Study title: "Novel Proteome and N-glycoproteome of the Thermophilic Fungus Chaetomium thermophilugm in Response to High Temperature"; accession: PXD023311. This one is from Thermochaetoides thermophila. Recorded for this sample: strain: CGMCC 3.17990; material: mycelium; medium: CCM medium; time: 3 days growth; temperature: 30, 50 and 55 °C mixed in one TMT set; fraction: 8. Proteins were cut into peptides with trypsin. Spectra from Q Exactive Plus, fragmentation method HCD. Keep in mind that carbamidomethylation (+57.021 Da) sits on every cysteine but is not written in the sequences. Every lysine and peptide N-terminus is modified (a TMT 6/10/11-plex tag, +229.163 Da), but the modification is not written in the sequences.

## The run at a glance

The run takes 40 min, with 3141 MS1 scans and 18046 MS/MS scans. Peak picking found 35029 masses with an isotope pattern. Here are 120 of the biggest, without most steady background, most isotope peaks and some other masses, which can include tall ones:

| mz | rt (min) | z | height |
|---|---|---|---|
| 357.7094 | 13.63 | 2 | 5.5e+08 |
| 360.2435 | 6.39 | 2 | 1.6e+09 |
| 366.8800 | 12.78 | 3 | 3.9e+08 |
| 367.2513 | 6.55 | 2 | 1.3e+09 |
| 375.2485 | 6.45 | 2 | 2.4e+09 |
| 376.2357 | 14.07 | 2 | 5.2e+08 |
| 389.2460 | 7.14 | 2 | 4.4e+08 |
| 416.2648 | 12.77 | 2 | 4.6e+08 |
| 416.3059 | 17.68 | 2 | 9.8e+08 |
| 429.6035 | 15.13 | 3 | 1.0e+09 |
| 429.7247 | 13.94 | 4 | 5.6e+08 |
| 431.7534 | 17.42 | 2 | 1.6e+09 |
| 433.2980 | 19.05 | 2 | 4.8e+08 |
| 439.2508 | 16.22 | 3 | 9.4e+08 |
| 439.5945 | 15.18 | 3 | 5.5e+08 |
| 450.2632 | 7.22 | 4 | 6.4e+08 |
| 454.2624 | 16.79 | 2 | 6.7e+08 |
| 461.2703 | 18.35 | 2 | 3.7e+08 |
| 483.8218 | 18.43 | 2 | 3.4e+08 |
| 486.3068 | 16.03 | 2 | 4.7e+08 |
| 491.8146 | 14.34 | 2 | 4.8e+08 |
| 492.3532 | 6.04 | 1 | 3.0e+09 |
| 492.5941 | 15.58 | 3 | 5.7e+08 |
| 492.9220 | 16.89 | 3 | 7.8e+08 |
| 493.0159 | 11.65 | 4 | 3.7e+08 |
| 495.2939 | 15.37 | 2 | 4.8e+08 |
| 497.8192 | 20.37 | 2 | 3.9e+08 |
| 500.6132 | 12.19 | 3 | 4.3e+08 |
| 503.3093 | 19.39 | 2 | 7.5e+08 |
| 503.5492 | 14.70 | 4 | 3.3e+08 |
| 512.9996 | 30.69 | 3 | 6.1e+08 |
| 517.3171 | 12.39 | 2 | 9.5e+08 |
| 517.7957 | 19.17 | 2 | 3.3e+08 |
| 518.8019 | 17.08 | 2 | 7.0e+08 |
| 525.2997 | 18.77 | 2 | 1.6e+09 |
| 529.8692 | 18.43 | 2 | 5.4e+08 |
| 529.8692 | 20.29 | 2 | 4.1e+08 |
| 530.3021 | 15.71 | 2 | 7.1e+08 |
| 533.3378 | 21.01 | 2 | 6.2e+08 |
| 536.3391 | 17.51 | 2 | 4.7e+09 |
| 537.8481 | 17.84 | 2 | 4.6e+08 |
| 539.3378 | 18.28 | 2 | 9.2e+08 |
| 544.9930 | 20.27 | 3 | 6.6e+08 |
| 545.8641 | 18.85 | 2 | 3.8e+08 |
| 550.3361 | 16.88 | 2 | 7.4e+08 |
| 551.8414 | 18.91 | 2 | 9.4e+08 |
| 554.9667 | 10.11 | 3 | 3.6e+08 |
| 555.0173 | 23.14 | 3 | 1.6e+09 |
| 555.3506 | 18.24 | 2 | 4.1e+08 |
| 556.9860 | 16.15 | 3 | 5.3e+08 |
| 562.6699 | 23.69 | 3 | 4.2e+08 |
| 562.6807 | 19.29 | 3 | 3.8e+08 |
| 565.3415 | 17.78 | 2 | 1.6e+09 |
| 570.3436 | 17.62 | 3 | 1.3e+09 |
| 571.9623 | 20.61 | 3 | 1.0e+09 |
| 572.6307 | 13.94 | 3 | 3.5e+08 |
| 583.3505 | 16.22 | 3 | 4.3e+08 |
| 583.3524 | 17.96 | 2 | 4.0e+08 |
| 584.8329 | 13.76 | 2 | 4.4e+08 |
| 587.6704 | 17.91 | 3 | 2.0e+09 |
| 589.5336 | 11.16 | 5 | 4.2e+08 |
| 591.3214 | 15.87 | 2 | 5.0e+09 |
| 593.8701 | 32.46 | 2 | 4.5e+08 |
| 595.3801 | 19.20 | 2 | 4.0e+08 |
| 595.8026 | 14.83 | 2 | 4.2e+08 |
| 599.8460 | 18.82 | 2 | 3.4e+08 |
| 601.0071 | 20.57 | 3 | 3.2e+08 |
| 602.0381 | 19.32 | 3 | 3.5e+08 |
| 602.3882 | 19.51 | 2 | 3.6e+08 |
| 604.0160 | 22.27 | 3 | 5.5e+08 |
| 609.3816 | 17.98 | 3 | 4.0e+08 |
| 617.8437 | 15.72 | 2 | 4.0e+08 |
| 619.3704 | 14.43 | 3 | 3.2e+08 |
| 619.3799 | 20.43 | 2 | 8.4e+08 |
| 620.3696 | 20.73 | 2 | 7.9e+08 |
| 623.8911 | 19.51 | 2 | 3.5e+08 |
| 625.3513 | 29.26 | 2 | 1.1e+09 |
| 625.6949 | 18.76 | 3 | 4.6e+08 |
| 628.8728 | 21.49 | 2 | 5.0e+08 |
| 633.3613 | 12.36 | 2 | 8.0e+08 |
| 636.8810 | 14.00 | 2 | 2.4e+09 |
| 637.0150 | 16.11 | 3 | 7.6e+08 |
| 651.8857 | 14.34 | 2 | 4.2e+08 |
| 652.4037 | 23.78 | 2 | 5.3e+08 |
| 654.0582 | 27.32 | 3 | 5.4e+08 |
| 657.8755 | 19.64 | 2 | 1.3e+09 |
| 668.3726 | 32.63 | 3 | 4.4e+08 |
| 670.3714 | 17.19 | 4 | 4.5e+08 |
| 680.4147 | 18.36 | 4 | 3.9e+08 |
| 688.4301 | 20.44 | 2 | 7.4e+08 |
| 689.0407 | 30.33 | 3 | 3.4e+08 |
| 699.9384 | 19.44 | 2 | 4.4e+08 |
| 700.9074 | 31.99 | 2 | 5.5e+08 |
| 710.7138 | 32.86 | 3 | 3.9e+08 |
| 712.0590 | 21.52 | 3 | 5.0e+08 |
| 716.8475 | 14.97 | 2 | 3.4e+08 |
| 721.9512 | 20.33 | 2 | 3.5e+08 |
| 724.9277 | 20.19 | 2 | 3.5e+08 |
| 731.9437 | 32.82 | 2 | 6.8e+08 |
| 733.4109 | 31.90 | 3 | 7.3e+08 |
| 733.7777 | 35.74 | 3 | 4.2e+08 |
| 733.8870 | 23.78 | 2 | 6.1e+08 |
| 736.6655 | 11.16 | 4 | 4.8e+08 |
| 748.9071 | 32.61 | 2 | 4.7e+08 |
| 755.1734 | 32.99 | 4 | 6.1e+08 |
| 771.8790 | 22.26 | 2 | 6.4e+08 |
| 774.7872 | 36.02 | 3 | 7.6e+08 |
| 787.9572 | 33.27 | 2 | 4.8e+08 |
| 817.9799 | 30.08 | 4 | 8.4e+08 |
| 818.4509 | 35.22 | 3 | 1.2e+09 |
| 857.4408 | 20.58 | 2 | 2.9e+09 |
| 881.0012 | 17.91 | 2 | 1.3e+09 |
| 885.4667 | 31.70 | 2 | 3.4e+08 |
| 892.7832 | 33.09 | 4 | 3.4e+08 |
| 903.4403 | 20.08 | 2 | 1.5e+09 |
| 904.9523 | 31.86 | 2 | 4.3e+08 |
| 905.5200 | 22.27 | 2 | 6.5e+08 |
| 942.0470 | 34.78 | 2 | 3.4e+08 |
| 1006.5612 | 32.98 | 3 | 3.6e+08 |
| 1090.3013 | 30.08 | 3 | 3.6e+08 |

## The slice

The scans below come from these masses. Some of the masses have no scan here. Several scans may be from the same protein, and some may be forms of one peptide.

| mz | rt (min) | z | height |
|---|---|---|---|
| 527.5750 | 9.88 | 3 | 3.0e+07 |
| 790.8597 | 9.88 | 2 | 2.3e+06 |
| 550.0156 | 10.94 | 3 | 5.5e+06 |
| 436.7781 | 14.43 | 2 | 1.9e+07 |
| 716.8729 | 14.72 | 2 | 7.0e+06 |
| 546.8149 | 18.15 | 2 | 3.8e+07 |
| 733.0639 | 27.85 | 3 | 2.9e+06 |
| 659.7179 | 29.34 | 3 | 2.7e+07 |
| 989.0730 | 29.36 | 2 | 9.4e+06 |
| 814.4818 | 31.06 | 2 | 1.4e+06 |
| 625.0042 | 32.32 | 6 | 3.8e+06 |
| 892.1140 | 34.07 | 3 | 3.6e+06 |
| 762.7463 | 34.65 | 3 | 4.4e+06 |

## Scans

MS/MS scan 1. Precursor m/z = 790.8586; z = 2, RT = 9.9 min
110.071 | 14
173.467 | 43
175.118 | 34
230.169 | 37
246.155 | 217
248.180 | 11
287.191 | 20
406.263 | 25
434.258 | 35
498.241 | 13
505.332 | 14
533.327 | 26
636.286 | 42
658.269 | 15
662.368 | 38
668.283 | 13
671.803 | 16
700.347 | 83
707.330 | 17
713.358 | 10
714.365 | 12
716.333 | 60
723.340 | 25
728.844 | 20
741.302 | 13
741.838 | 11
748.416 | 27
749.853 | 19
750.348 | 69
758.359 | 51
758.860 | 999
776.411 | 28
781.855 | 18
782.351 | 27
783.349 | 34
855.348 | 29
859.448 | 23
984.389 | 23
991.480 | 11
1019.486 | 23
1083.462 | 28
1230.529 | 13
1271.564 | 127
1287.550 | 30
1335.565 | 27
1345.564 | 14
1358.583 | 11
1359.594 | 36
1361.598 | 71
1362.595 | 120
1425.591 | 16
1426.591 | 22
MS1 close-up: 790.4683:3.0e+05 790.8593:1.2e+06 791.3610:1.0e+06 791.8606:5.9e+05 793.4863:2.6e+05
Leading candidate: GFVENM[Oxidation]CHDAR (very strong)
From: NAD-specific glutamate dehydrogenase (CTHT_0027020, G0S6V6, Chaetomium thermophilum)
Marked peaks: 758.86 prec-CH4SO^2+; 246.16 y2; 1271.56 b9-CH4SO; 662.37 b4; 230.17 whole tag; 434.26 b2; 175.12 y1; 855.35 y7-CH4SO; 776.41 b5; 1083.46 y9-CH4SO; 748.42 a5; 782.35 prec-NH3^2+; 1335.57 b9; 533.33 b3; 406.26 a2; 984.39 y8-CH4SO; 859.45 b6-CH4SO; 287.19 b1; 781.86 prec-H2O^2+; 658.27 y5; 110.07 imm H; 505.33 a3; 741.30 y6-CH4SO; 1230.53 y10-CH4SO; 498.24 y4; 668.28 b9^2+

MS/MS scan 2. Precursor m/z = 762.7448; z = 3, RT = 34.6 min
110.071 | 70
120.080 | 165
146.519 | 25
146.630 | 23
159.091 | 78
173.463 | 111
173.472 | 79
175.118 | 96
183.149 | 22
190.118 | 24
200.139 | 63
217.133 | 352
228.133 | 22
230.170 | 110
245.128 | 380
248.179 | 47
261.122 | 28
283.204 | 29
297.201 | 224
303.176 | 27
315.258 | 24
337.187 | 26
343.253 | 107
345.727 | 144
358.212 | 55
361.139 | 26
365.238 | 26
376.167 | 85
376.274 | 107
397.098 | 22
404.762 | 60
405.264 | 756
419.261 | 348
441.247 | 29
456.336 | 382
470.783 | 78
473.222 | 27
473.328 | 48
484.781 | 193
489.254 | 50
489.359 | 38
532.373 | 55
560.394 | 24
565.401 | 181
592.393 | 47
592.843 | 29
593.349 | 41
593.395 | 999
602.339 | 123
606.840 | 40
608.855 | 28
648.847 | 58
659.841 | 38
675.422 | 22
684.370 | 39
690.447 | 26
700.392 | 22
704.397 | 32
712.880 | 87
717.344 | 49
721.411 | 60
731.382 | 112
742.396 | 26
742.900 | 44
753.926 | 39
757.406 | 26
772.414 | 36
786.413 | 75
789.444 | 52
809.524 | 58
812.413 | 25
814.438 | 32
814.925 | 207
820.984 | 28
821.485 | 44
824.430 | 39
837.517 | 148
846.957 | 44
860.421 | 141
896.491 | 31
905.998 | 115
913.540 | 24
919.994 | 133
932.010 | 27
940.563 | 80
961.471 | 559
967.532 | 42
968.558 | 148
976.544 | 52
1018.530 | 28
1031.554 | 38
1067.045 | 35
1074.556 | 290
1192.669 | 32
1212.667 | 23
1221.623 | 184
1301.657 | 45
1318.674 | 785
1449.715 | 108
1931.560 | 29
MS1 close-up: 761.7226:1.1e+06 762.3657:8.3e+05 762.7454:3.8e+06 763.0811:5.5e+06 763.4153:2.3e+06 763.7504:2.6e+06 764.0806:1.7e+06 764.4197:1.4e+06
Leading candidate: LLHPFMPFITEELWQR (very strong)
From: Valine--tRNA ligase, mitochondrial (CTHT_0011860, G0S102, Chaetomium thermophilum)
Marked peaks: 593.40 b3; 1318.67 y10; 961.47 y7; 456.34 b2; 245.13 internal PF; 217.13 internal PF-CO; 419.26 b5^2+; 1074.56 y8; 297.20 b3^2+; 484.78 b6^2+; 1221.62 y9; 565.40 a3; 120.08 imm F; 837.52 b5; 968.56 b6; 345.73 b4^2+; 860.42 y6; 602.34 y4; 731.38 y5; 230.17 whole tag; 1449.72 y11; 343.25 b1; 175.12 y1; 376.17 internal PFM; 940.56 a6; 159.09 imm W; 110.07 imm H; 809.52 a5; 358.21 internal PFI; 489.25 y3; 717.34 internal PFITEE; 1301.66 y10-NH3; 606.84 b8^2+; 659.84 y10^2+; 473.22 internal PFMP; 303.18 y2; 690.45 b4; 315.26 a1; 1212.67 b8

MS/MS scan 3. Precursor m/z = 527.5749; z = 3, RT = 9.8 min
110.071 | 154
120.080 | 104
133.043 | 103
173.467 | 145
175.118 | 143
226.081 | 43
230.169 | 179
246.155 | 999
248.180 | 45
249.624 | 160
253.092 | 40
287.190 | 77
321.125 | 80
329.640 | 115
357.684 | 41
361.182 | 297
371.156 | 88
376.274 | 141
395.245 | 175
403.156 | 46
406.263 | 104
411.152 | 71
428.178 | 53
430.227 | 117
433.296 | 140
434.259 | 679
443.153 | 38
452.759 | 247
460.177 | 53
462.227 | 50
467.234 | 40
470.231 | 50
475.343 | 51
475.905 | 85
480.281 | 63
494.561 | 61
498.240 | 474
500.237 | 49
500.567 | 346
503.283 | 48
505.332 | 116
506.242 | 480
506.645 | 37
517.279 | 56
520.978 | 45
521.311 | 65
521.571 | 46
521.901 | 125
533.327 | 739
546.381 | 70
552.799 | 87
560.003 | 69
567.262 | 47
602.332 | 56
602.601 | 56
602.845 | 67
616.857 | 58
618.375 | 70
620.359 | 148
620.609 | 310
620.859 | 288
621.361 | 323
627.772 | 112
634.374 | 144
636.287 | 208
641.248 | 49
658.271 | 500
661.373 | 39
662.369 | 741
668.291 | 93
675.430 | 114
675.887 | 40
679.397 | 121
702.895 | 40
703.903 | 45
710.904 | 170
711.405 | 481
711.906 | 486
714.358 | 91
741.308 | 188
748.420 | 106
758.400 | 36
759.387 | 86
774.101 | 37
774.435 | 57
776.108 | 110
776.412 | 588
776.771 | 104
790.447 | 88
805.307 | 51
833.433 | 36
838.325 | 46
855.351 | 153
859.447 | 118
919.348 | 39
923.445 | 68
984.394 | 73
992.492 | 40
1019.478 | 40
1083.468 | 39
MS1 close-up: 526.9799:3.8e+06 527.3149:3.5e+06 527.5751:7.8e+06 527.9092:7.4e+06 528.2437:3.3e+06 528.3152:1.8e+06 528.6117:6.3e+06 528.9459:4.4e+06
The same neutral mass as scan 1, in a different charge state and at about the same time. Shared peaks include that scan's b3, b4, b5, b9^2+, y1, y2, y4 and y5.
Leading candidate: GFVENM[Oxidation]CHDAR (very strong)
From: NAD-specific glutamate dehydrogenase (CTHT_0027020, G0S6V6, Chaetomium thermophilum)
Marked peaks: 246.16 y2; 662.37 b4; 533.33 b3; 434.26 b2; 776.41 b5; 658.27 y5; 506.24 prec-CH4SO^3+; 498.24 y4; 361.18 y3; 741.31 y6-CH4SO; 230.17 whole tag; 249.62 y4^2+; 110.07 imm H; 855.35 y7-CH4SO; 634.37 a4; 175.12 y1; 521.90 prec-NH3^3+; 859.45 b6-CH4SO; 505.33 a3; 329.64 y5^2+; 748.42 a5; 120.08 imm F; 406.26 a2; 133.04 imm C(cam); 668.29 b9^2+; 371.16 y6-CH4SO^2+; 759.39 b5-NH3; 321.13 y5-NH3^2+; 287.19 b1; 984.39 y8-CH4SO; 923.45 b6; 460.18 y7^2+; 428.18 y7-CH4SO^2+; 805.31 y6; 641.25 y5-NH3; 403.16 y6^2+; 521.57 prec-H2O^3+; 253.09 internal HD; 1019.48 b7-CH4SO; 919.35 y7; 1083.47 b7; 758.40 b5-H2O

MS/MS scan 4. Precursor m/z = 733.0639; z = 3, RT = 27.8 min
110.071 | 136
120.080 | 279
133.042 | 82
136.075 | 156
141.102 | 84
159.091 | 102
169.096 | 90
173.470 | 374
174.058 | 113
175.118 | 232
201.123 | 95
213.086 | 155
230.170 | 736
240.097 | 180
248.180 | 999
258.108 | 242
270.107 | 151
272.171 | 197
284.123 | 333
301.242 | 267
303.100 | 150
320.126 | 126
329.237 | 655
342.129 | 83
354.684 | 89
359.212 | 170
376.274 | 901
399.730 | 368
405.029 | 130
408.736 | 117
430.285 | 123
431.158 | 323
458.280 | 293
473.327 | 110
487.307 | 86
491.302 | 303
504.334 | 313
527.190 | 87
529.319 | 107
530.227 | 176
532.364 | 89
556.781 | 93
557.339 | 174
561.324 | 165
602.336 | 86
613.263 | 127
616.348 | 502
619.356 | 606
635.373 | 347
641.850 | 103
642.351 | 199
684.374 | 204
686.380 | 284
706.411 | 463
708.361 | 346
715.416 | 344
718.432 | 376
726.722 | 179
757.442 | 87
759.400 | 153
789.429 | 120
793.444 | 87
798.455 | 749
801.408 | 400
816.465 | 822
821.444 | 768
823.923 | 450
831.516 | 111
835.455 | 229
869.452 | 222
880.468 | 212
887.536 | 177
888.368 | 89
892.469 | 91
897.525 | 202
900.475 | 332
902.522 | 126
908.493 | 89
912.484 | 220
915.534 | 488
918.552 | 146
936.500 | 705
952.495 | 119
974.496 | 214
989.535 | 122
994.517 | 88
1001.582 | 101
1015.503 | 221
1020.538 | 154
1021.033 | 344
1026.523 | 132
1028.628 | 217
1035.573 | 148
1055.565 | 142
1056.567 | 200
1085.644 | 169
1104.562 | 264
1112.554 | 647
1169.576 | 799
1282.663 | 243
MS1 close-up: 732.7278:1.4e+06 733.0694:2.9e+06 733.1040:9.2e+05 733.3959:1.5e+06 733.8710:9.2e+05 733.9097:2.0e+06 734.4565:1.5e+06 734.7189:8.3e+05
Leading candidate: GISEVTVLGPDVDETALPR (very strong)
From: Valine--tRNA ligase, mitochondrial (CTHT_0011860, G0S102, Chaetomium thermophilum)
Marked peaks: 816.47 b6; 1169.58 y11; 798.46 b6-H2O; 230.17 whole tag; 1112.55 y10; 616.35 b4; 915.53 b7; 801.41 y7; 715.42 b5; 900.48 y8; 686.38 y6; 1282.66 y12; 175.12 y1; 1015.50 y9; 897.53 b7-H2O; 272.17 y2; 887.54 a7; 557.34 y5; 1085.64 b9; 270.11 internal GPD; 556.78 y10^2+; 487.31 b3

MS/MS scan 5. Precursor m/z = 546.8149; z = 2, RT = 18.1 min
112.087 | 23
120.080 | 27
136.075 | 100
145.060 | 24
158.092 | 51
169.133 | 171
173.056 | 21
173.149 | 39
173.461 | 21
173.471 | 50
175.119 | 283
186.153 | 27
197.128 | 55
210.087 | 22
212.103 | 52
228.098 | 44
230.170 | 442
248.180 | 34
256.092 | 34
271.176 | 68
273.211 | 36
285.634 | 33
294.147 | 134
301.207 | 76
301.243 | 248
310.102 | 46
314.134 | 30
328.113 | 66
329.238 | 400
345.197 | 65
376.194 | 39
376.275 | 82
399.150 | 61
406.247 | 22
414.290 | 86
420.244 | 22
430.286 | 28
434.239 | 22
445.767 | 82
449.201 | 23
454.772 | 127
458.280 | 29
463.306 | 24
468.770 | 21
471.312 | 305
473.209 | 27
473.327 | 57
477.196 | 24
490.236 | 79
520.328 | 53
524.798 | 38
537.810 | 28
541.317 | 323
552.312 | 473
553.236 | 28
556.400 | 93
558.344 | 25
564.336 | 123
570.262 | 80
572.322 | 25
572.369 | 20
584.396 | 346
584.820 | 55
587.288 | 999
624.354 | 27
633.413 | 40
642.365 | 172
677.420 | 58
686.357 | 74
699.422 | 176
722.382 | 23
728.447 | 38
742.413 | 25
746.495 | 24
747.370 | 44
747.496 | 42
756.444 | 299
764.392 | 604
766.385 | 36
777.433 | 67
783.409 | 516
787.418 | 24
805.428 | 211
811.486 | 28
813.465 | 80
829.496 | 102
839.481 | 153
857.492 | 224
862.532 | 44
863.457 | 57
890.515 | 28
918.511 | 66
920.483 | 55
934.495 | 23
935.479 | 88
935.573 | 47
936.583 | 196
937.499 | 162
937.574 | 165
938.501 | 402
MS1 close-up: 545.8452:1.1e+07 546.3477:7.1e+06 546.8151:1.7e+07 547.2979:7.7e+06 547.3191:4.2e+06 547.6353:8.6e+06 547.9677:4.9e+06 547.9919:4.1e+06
Leading candidate: VPDTYLR (strong)
From: NAD-specific glutamate dehydrogenase (CTHT_0027020, G0S6V6, Chaetomium thermophilum)
Marked peaks: 764.39 y6; 552.31 y4; 230.17 whole tag; 329.24 b1; 541.32 b3; 175.12 y1; 301.24 a1; 805.43 b5; 642.37 b4; 136.08 imm Y; 271.18 y2-NH3; 777.43 a5; 918.51 b6; 158.09 y1-NH3; 747.37 y6-NH3; 314.13 internal PDT; 890.52 a6; 537.81 prec-H2O^2+; 624.35 b4-H2O; 787.42 b5-H2O; 477.20 internal PDTY; 112.09 imm R-NH3; 434.24 y3-NH3

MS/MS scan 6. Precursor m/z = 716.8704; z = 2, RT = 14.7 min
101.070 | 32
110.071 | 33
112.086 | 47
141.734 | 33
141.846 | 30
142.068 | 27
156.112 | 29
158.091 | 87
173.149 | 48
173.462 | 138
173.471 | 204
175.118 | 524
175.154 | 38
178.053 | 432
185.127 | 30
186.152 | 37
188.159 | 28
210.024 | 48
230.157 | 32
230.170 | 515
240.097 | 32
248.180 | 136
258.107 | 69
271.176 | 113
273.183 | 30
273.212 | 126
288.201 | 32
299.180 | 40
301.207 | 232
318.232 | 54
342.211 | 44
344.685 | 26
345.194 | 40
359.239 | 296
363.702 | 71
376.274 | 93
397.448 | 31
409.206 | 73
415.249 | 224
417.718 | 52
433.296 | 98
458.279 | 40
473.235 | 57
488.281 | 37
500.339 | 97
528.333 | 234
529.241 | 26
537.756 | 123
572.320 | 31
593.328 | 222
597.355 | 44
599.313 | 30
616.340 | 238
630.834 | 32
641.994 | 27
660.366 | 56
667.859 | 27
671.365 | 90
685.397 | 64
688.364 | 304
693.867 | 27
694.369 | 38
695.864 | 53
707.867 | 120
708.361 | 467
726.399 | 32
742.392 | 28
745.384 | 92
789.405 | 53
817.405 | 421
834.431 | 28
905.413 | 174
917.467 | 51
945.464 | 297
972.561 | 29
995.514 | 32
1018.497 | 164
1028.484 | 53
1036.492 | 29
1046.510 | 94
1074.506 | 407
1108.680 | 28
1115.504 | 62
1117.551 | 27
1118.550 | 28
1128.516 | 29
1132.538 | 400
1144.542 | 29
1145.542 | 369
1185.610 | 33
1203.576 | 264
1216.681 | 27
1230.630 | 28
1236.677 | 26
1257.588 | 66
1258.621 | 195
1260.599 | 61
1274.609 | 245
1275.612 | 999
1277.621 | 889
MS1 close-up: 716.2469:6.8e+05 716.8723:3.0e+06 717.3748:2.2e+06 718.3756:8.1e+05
Leading candidate: ANLCEQEALR (very strong)
From: Uncharacterized protein (CTHT_0061040, G0SF73, Chaetomium thermophilum)
Marked peaks: 175.12 y1; 230.17 whole tag; 708.36 prec-NH3^2+; 817.41 b5; 1074.51 b7; 1132.54 y9; 1145.54 b8; 688.36 b4; 945.46 b6; 359.24 y3; 616.34 y5; 528.33 b3; 301.21 b1; 415.25 b2; 1258.62 b9; 905.41 y7; 1018.50 y8; 273.21 a1; 707.87 prec-H2O^2+; 271.18 y2-NH3; 500.34 a3; 1046.51 a7; 745.38 y6; 158.09 y1-NH3; 258.11 internal EQ; 1115.50 y9-NH3; 660.37 a4; 789.41 a5; 917.47 a6; 112.09 imm R-NH3; 342.21 y3-NH3; 488.28 y4; 240.10 internal EQ-H2O; 101.07 imm Q; 288.20 y2; 599.31 y5-NH3; 185.13 internal AL; 1128.52 b8-NH3; 1230.63 a9; 1118.55 a8 isotope; 1117.55 a8

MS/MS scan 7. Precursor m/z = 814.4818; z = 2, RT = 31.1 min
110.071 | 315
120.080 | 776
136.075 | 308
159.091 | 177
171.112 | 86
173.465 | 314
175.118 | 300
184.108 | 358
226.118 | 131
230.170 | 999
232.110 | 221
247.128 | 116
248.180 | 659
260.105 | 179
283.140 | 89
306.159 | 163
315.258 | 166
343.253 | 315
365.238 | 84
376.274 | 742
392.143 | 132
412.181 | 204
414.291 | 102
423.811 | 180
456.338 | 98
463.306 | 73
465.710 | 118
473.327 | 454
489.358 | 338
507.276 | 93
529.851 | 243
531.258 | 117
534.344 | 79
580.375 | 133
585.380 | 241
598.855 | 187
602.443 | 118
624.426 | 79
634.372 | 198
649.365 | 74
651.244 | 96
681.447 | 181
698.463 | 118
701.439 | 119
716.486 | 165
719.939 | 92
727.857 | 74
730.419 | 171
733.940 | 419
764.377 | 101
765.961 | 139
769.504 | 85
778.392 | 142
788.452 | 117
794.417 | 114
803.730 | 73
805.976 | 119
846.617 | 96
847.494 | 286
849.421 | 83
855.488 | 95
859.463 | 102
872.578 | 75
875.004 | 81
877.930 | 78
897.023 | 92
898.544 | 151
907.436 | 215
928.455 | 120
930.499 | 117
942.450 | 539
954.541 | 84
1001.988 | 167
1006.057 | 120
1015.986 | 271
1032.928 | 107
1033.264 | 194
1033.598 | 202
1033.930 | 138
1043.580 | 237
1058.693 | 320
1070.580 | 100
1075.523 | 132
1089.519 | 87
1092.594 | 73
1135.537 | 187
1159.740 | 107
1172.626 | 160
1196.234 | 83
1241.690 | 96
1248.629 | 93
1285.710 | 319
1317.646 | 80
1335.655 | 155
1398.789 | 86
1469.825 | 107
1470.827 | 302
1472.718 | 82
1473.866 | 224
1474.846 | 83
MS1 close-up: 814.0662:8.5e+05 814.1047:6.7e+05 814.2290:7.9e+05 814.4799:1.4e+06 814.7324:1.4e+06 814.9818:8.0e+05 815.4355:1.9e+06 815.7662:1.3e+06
Leading candidate: LLELAEGGTQVLR (very strong)
From: Homoserine kinase (CTHT_0062710, G0SE72, Chaetomium thermophilum)
Marked peaks: 230.17 whole tag; 1285.71 y12; 343.25 b1; 175.12 y1; 585.38 b3; 1043.58 y10; 730.42 y7; 315.26 a1; 1172.63 y11; 898.54 b6; 805.98 prec-NH3^2+; 698.46 b4; 930.50 y9; 859.46 y8; 456.34 b2; 1241.69 b10; 769.50 b5

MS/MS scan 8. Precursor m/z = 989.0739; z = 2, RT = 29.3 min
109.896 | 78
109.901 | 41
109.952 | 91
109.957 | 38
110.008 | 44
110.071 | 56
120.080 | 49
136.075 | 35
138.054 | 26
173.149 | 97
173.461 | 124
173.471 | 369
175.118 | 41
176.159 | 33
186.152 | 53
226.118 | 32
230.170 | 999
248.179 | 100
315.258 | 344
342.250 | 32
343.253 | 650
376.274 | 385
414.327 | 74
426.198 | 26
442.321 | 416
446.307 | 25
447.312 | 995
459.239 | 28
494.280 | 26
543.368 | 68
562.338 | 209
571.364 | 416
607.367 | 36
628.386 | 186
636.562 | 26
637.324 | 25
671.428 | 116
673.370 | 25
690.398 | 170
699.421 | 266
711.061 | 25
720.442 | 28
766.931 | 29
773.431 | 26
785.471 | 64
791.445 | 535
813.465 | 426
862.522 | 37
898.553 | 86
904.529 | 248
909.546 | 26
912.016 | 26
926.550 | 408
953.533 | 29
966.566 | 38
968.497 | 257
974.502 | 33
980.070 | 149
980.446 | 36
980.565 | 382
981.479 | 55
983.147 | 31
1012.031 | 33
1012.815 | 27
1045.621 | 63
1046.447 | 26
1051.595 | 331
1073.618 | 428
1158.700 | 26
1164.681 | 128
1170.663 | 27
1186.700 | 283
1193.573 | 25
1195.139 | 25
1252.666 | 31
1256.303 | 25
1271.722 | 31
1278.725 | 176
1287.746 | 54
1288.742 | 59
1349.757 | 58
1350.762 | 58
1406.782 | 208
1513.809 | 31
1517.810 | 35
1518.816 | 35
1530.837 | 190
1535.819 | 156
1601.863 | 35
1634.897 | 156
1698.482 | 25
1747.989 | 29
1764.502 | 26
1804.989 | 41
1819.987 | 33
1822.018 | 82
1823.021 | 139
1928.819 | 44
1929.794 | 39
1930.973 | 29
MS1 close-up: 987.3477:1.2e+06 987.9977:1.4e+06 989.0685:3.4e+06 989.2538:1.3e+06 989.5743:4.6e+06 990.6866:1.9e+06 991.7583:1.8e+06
Leading candidate: IVEGANLFITQDAK (very strong)
From: NAD-specific glutamate dehydrogenase (CTHT_0027020, G0S6V6, Chaetomium thermophilum)
Marked peaks: 230.17 whole tag; 447.31 y2; 343.25 b1; 791.45 y5; 1073.62 b8; 813.47 b6; 571.36 b3; 442.32 b2; 926.55 b7; 376.27 y1; 980.57 prec-NH3^2+; 315.26 a1; 1051.60 y7; 1186.70 b9; 699.42 b5; 904.53 y6; 562.34 y3; 1406.78 y11; 1530.84 b12; 628.39 b4; 1278.73 y9; 690.40 y4; 1634.90 y13; 1535.82 y12; 980.07 prec-H2O^2+; 1164.68 y8; 671.43 a5; 898.55 a7; 414.33 a2; 543.37 a3; 785.47 a6; 1045.62 a8; 1288.74 b10 isotope; 1349.76 y10; 1350.76 y10 isotope; 1287.75 b10; 120.08 imm F; 1518.82 y12-H2O isotope; 1601.86 b13; 1517.81 y12-H2O; 1513.81 b12-NH3; 773.43 y5-H2O; 1158.70 a9; 673.37 y4-NH3

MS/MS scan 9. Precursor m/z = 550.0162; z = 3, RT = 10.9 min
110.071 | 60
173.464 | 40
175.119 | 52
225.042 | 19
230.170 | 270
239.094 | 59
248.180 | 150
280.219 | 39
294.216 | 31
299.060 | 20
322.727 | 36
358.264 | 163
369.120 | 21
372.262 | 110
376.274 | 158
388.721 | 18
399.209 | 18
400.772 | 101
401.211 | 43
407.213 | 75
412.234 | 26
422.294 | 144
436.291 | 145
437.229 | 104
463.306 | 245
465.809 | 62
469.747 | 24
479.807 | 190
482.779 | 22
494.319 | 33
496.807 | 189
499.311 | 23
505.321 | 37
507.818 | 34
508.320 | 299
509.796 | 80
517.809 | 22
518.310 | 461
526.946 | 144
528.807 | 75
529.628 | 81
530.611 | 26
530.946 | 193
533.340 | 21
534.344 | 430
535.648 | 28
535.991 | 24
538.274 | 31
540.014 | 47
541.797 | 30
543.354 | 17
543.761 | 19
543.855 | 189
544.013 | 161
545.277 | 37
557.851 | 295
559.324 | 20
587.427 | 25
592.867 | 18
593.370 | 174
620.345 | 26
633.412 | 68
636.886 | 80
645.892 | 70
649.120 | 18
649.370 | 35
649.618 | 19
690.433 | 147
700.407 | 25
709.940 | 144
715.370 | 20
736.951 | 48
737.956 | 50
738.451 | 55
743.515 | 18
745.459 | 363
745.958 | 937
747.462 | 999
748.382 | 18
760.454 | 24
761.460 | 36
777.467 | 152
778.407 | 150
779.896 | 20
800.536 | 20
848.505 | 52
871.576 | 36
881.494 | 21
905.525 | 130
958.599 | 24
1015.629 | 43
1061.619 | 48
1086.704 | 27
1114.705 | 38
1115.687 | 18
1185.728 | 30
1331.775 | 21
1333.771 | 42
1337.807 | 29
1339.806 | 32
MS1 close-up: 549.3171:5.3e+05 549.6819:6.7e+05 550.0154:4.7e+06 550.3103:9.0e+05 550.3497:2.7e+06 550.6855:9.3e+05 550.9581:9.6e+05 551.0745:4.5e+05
Leading candidate: KGVGASGVASK (very strong)
From: Uncharacterized protein (CTHT_0040850, G0SA34, Chaetomium thermophilum)
Marked peaks: 534.34 y3; 508.32 b7^2+; 557.85 b8^2+; 230.17 whole tag; 463.31 y2; 479.81 b6^2+; 593.37 b9^2+; 358.26 y1-H2O; 544.01 prec-H2O^3+; 376.27 y1; 777.47 y6; 690.43 y5; 436.29 b5^2+; 905.53 y8; 372.26 b3^2+; 400.77 b4^2+; 636.89 b10^2+; 633.41 y4; 848.51 y7; 1061.62 y10; 1015.63 b7; 1114.71 b8; 871.58 b5; 322.73 b2^2+; 294.22 b1^2+; 1185.73 b9; 1086.70 a8; 587.43 b1; 958.60 b6; 499.31 b7-H2O^2+; 800.54 b4; 743.52 b3

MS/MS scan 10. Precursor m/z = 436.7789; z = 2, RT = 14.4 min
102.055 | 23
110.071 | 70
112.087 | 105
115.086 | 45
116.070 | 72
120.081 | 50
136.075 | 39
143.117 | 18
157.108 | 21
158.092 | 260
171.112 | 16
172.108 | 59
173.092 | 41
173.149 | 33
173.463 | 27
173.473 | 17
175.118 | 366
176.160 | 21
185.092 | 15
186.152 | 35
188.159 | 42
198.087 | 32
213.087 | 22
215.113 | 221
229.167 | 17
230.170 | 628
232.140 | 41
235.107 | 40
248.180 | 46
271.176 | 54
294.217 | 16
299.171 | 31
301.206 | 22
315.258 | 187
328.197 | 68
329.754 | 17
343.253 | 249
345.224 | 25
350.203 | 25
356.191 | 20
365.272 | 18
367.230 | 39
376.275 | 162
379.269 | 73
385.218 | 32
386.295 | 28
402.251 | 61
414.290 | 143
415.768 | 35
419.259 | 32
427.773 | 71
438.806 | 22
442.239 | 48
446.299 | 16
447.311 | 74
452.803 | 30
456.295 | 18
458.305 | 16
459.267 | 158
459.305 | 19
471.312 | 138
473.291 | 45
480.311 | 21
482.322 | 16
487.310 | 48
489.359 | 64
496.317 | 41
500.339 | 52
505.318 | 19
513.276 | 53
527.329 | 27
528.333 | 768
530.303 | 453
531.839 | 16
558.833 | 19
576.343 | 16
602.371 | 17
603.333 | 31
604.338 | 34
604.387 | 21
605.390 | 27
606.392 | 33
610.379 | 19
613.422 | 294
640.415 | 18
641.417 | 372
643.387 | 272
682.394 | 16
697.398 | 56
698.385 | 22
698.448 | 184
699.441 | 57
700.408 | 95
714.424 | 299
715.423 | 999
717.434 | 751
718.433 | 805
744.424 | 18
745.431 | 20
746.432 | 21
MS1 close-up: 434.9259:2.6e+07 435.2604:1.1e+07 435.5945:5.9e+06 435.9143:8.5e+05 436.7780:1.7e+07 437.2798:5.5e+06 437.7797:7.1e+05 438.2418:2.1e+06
Leading candidate: LAGGLGR (very strong)
From: Uncharacterized protein (CTHT_0040850, G0SA34, Chaetomium thermophilum)
Marked peaks: 528.33 b4; 230.17 whole tag; 530.30 y6; 641.42 b5; 175.12 y1; 613.42 a5; 158.09 y1-NH3; 343.25 b1; 215.11 y2-NH3; 315.26 a1; 459.27 y5; 414.29 b2; 471.31 b3; 112.09 imm R-NH3; 427.77 prec-H2O^2+; 328.20 y3-NH3; 513.28 y6-NH3; 500.34 a4; 442.24 y5-NH3; 232.14 y2; 385.22 y4-NH3; 299.17 internal AGGL; 386.30 a2; 345.22 y3; 157.11 y1-H2O

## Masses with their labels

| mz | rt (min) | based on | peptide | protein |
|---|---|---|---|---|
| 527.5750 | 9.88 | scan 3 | GFVENM[Oxidation]CHDAR | NAD-specific glutamate dehydrogenase (G0S6V6) |
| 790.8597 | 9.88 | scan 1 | GFVENM[Oxidation]CHDAR | NAD-specific glutamate dehydrogenase (G0S6V6) |
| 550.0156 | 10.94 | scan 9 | KGVGASGVASK | Uncharacterized protein (G0SA34) |
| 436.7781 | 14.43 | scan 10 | LAGGLGR | Uncharacterized protein (G0SA34) |
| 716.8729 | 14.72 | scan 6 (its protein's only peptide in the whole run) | ANLCEQEALR | Uncharacterized protein (G0SF73) (rests on one peptide) |
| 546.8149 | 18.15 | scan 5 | VPDTYLR | NAD-specific glutamate dehydrogenase (G0S6V6) |
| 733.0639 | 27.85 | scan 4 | GISEVTVLGPDVDETALPR | Valine--tRNA ligase, mitochondrial (G0S102) |
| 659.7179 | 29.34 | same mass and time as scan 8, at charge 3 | IVEGANLFITQDAK | NAD-specific glutamate dehydrogenase (G0S6V6) |
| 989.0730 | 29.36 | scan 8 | IVEGANLFITQDAK | NAD-specific glutamate dehydrogenase (G0S6V6) |
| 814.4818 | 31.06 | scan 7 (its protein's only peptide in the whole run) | LLELAEGGTQVLR | Homoserine kinase (G0SE72) (rests on one peptide) |
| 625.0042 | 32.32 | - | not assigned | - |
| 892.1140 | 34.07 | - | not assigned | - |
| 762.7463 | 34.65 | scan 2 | LLHPFMPFITEELWQR | Valine--tRNA ligase, mitochondrial (G0S102) |

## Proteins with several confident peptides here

- Scans 1, 3, 5 and 8: 3 peptides of NAD-specific glutamate dehydrogenase (CTHT_0027020, G0S6V6, Chaetomium thermophilum). These scans cover residues 902-915, 953-963 and 1058-1064 of its 1103 residues.
- Scans 2 and 4: 2 peptides of Valine--tRNA ligase, mitochondrial (CTHT_0011860, G0S102, Chaetomium thermophilum). These scans cover residues 823-838 and 923-941 of its 1037 residues.
- Scans 9 and 10: 2 peptides of Uncharacterized protein (CTHT_0040850, G0SA34, Chaetomium thermophilum). These scans cover residues 93-99 and 412-422 of its 424 residues.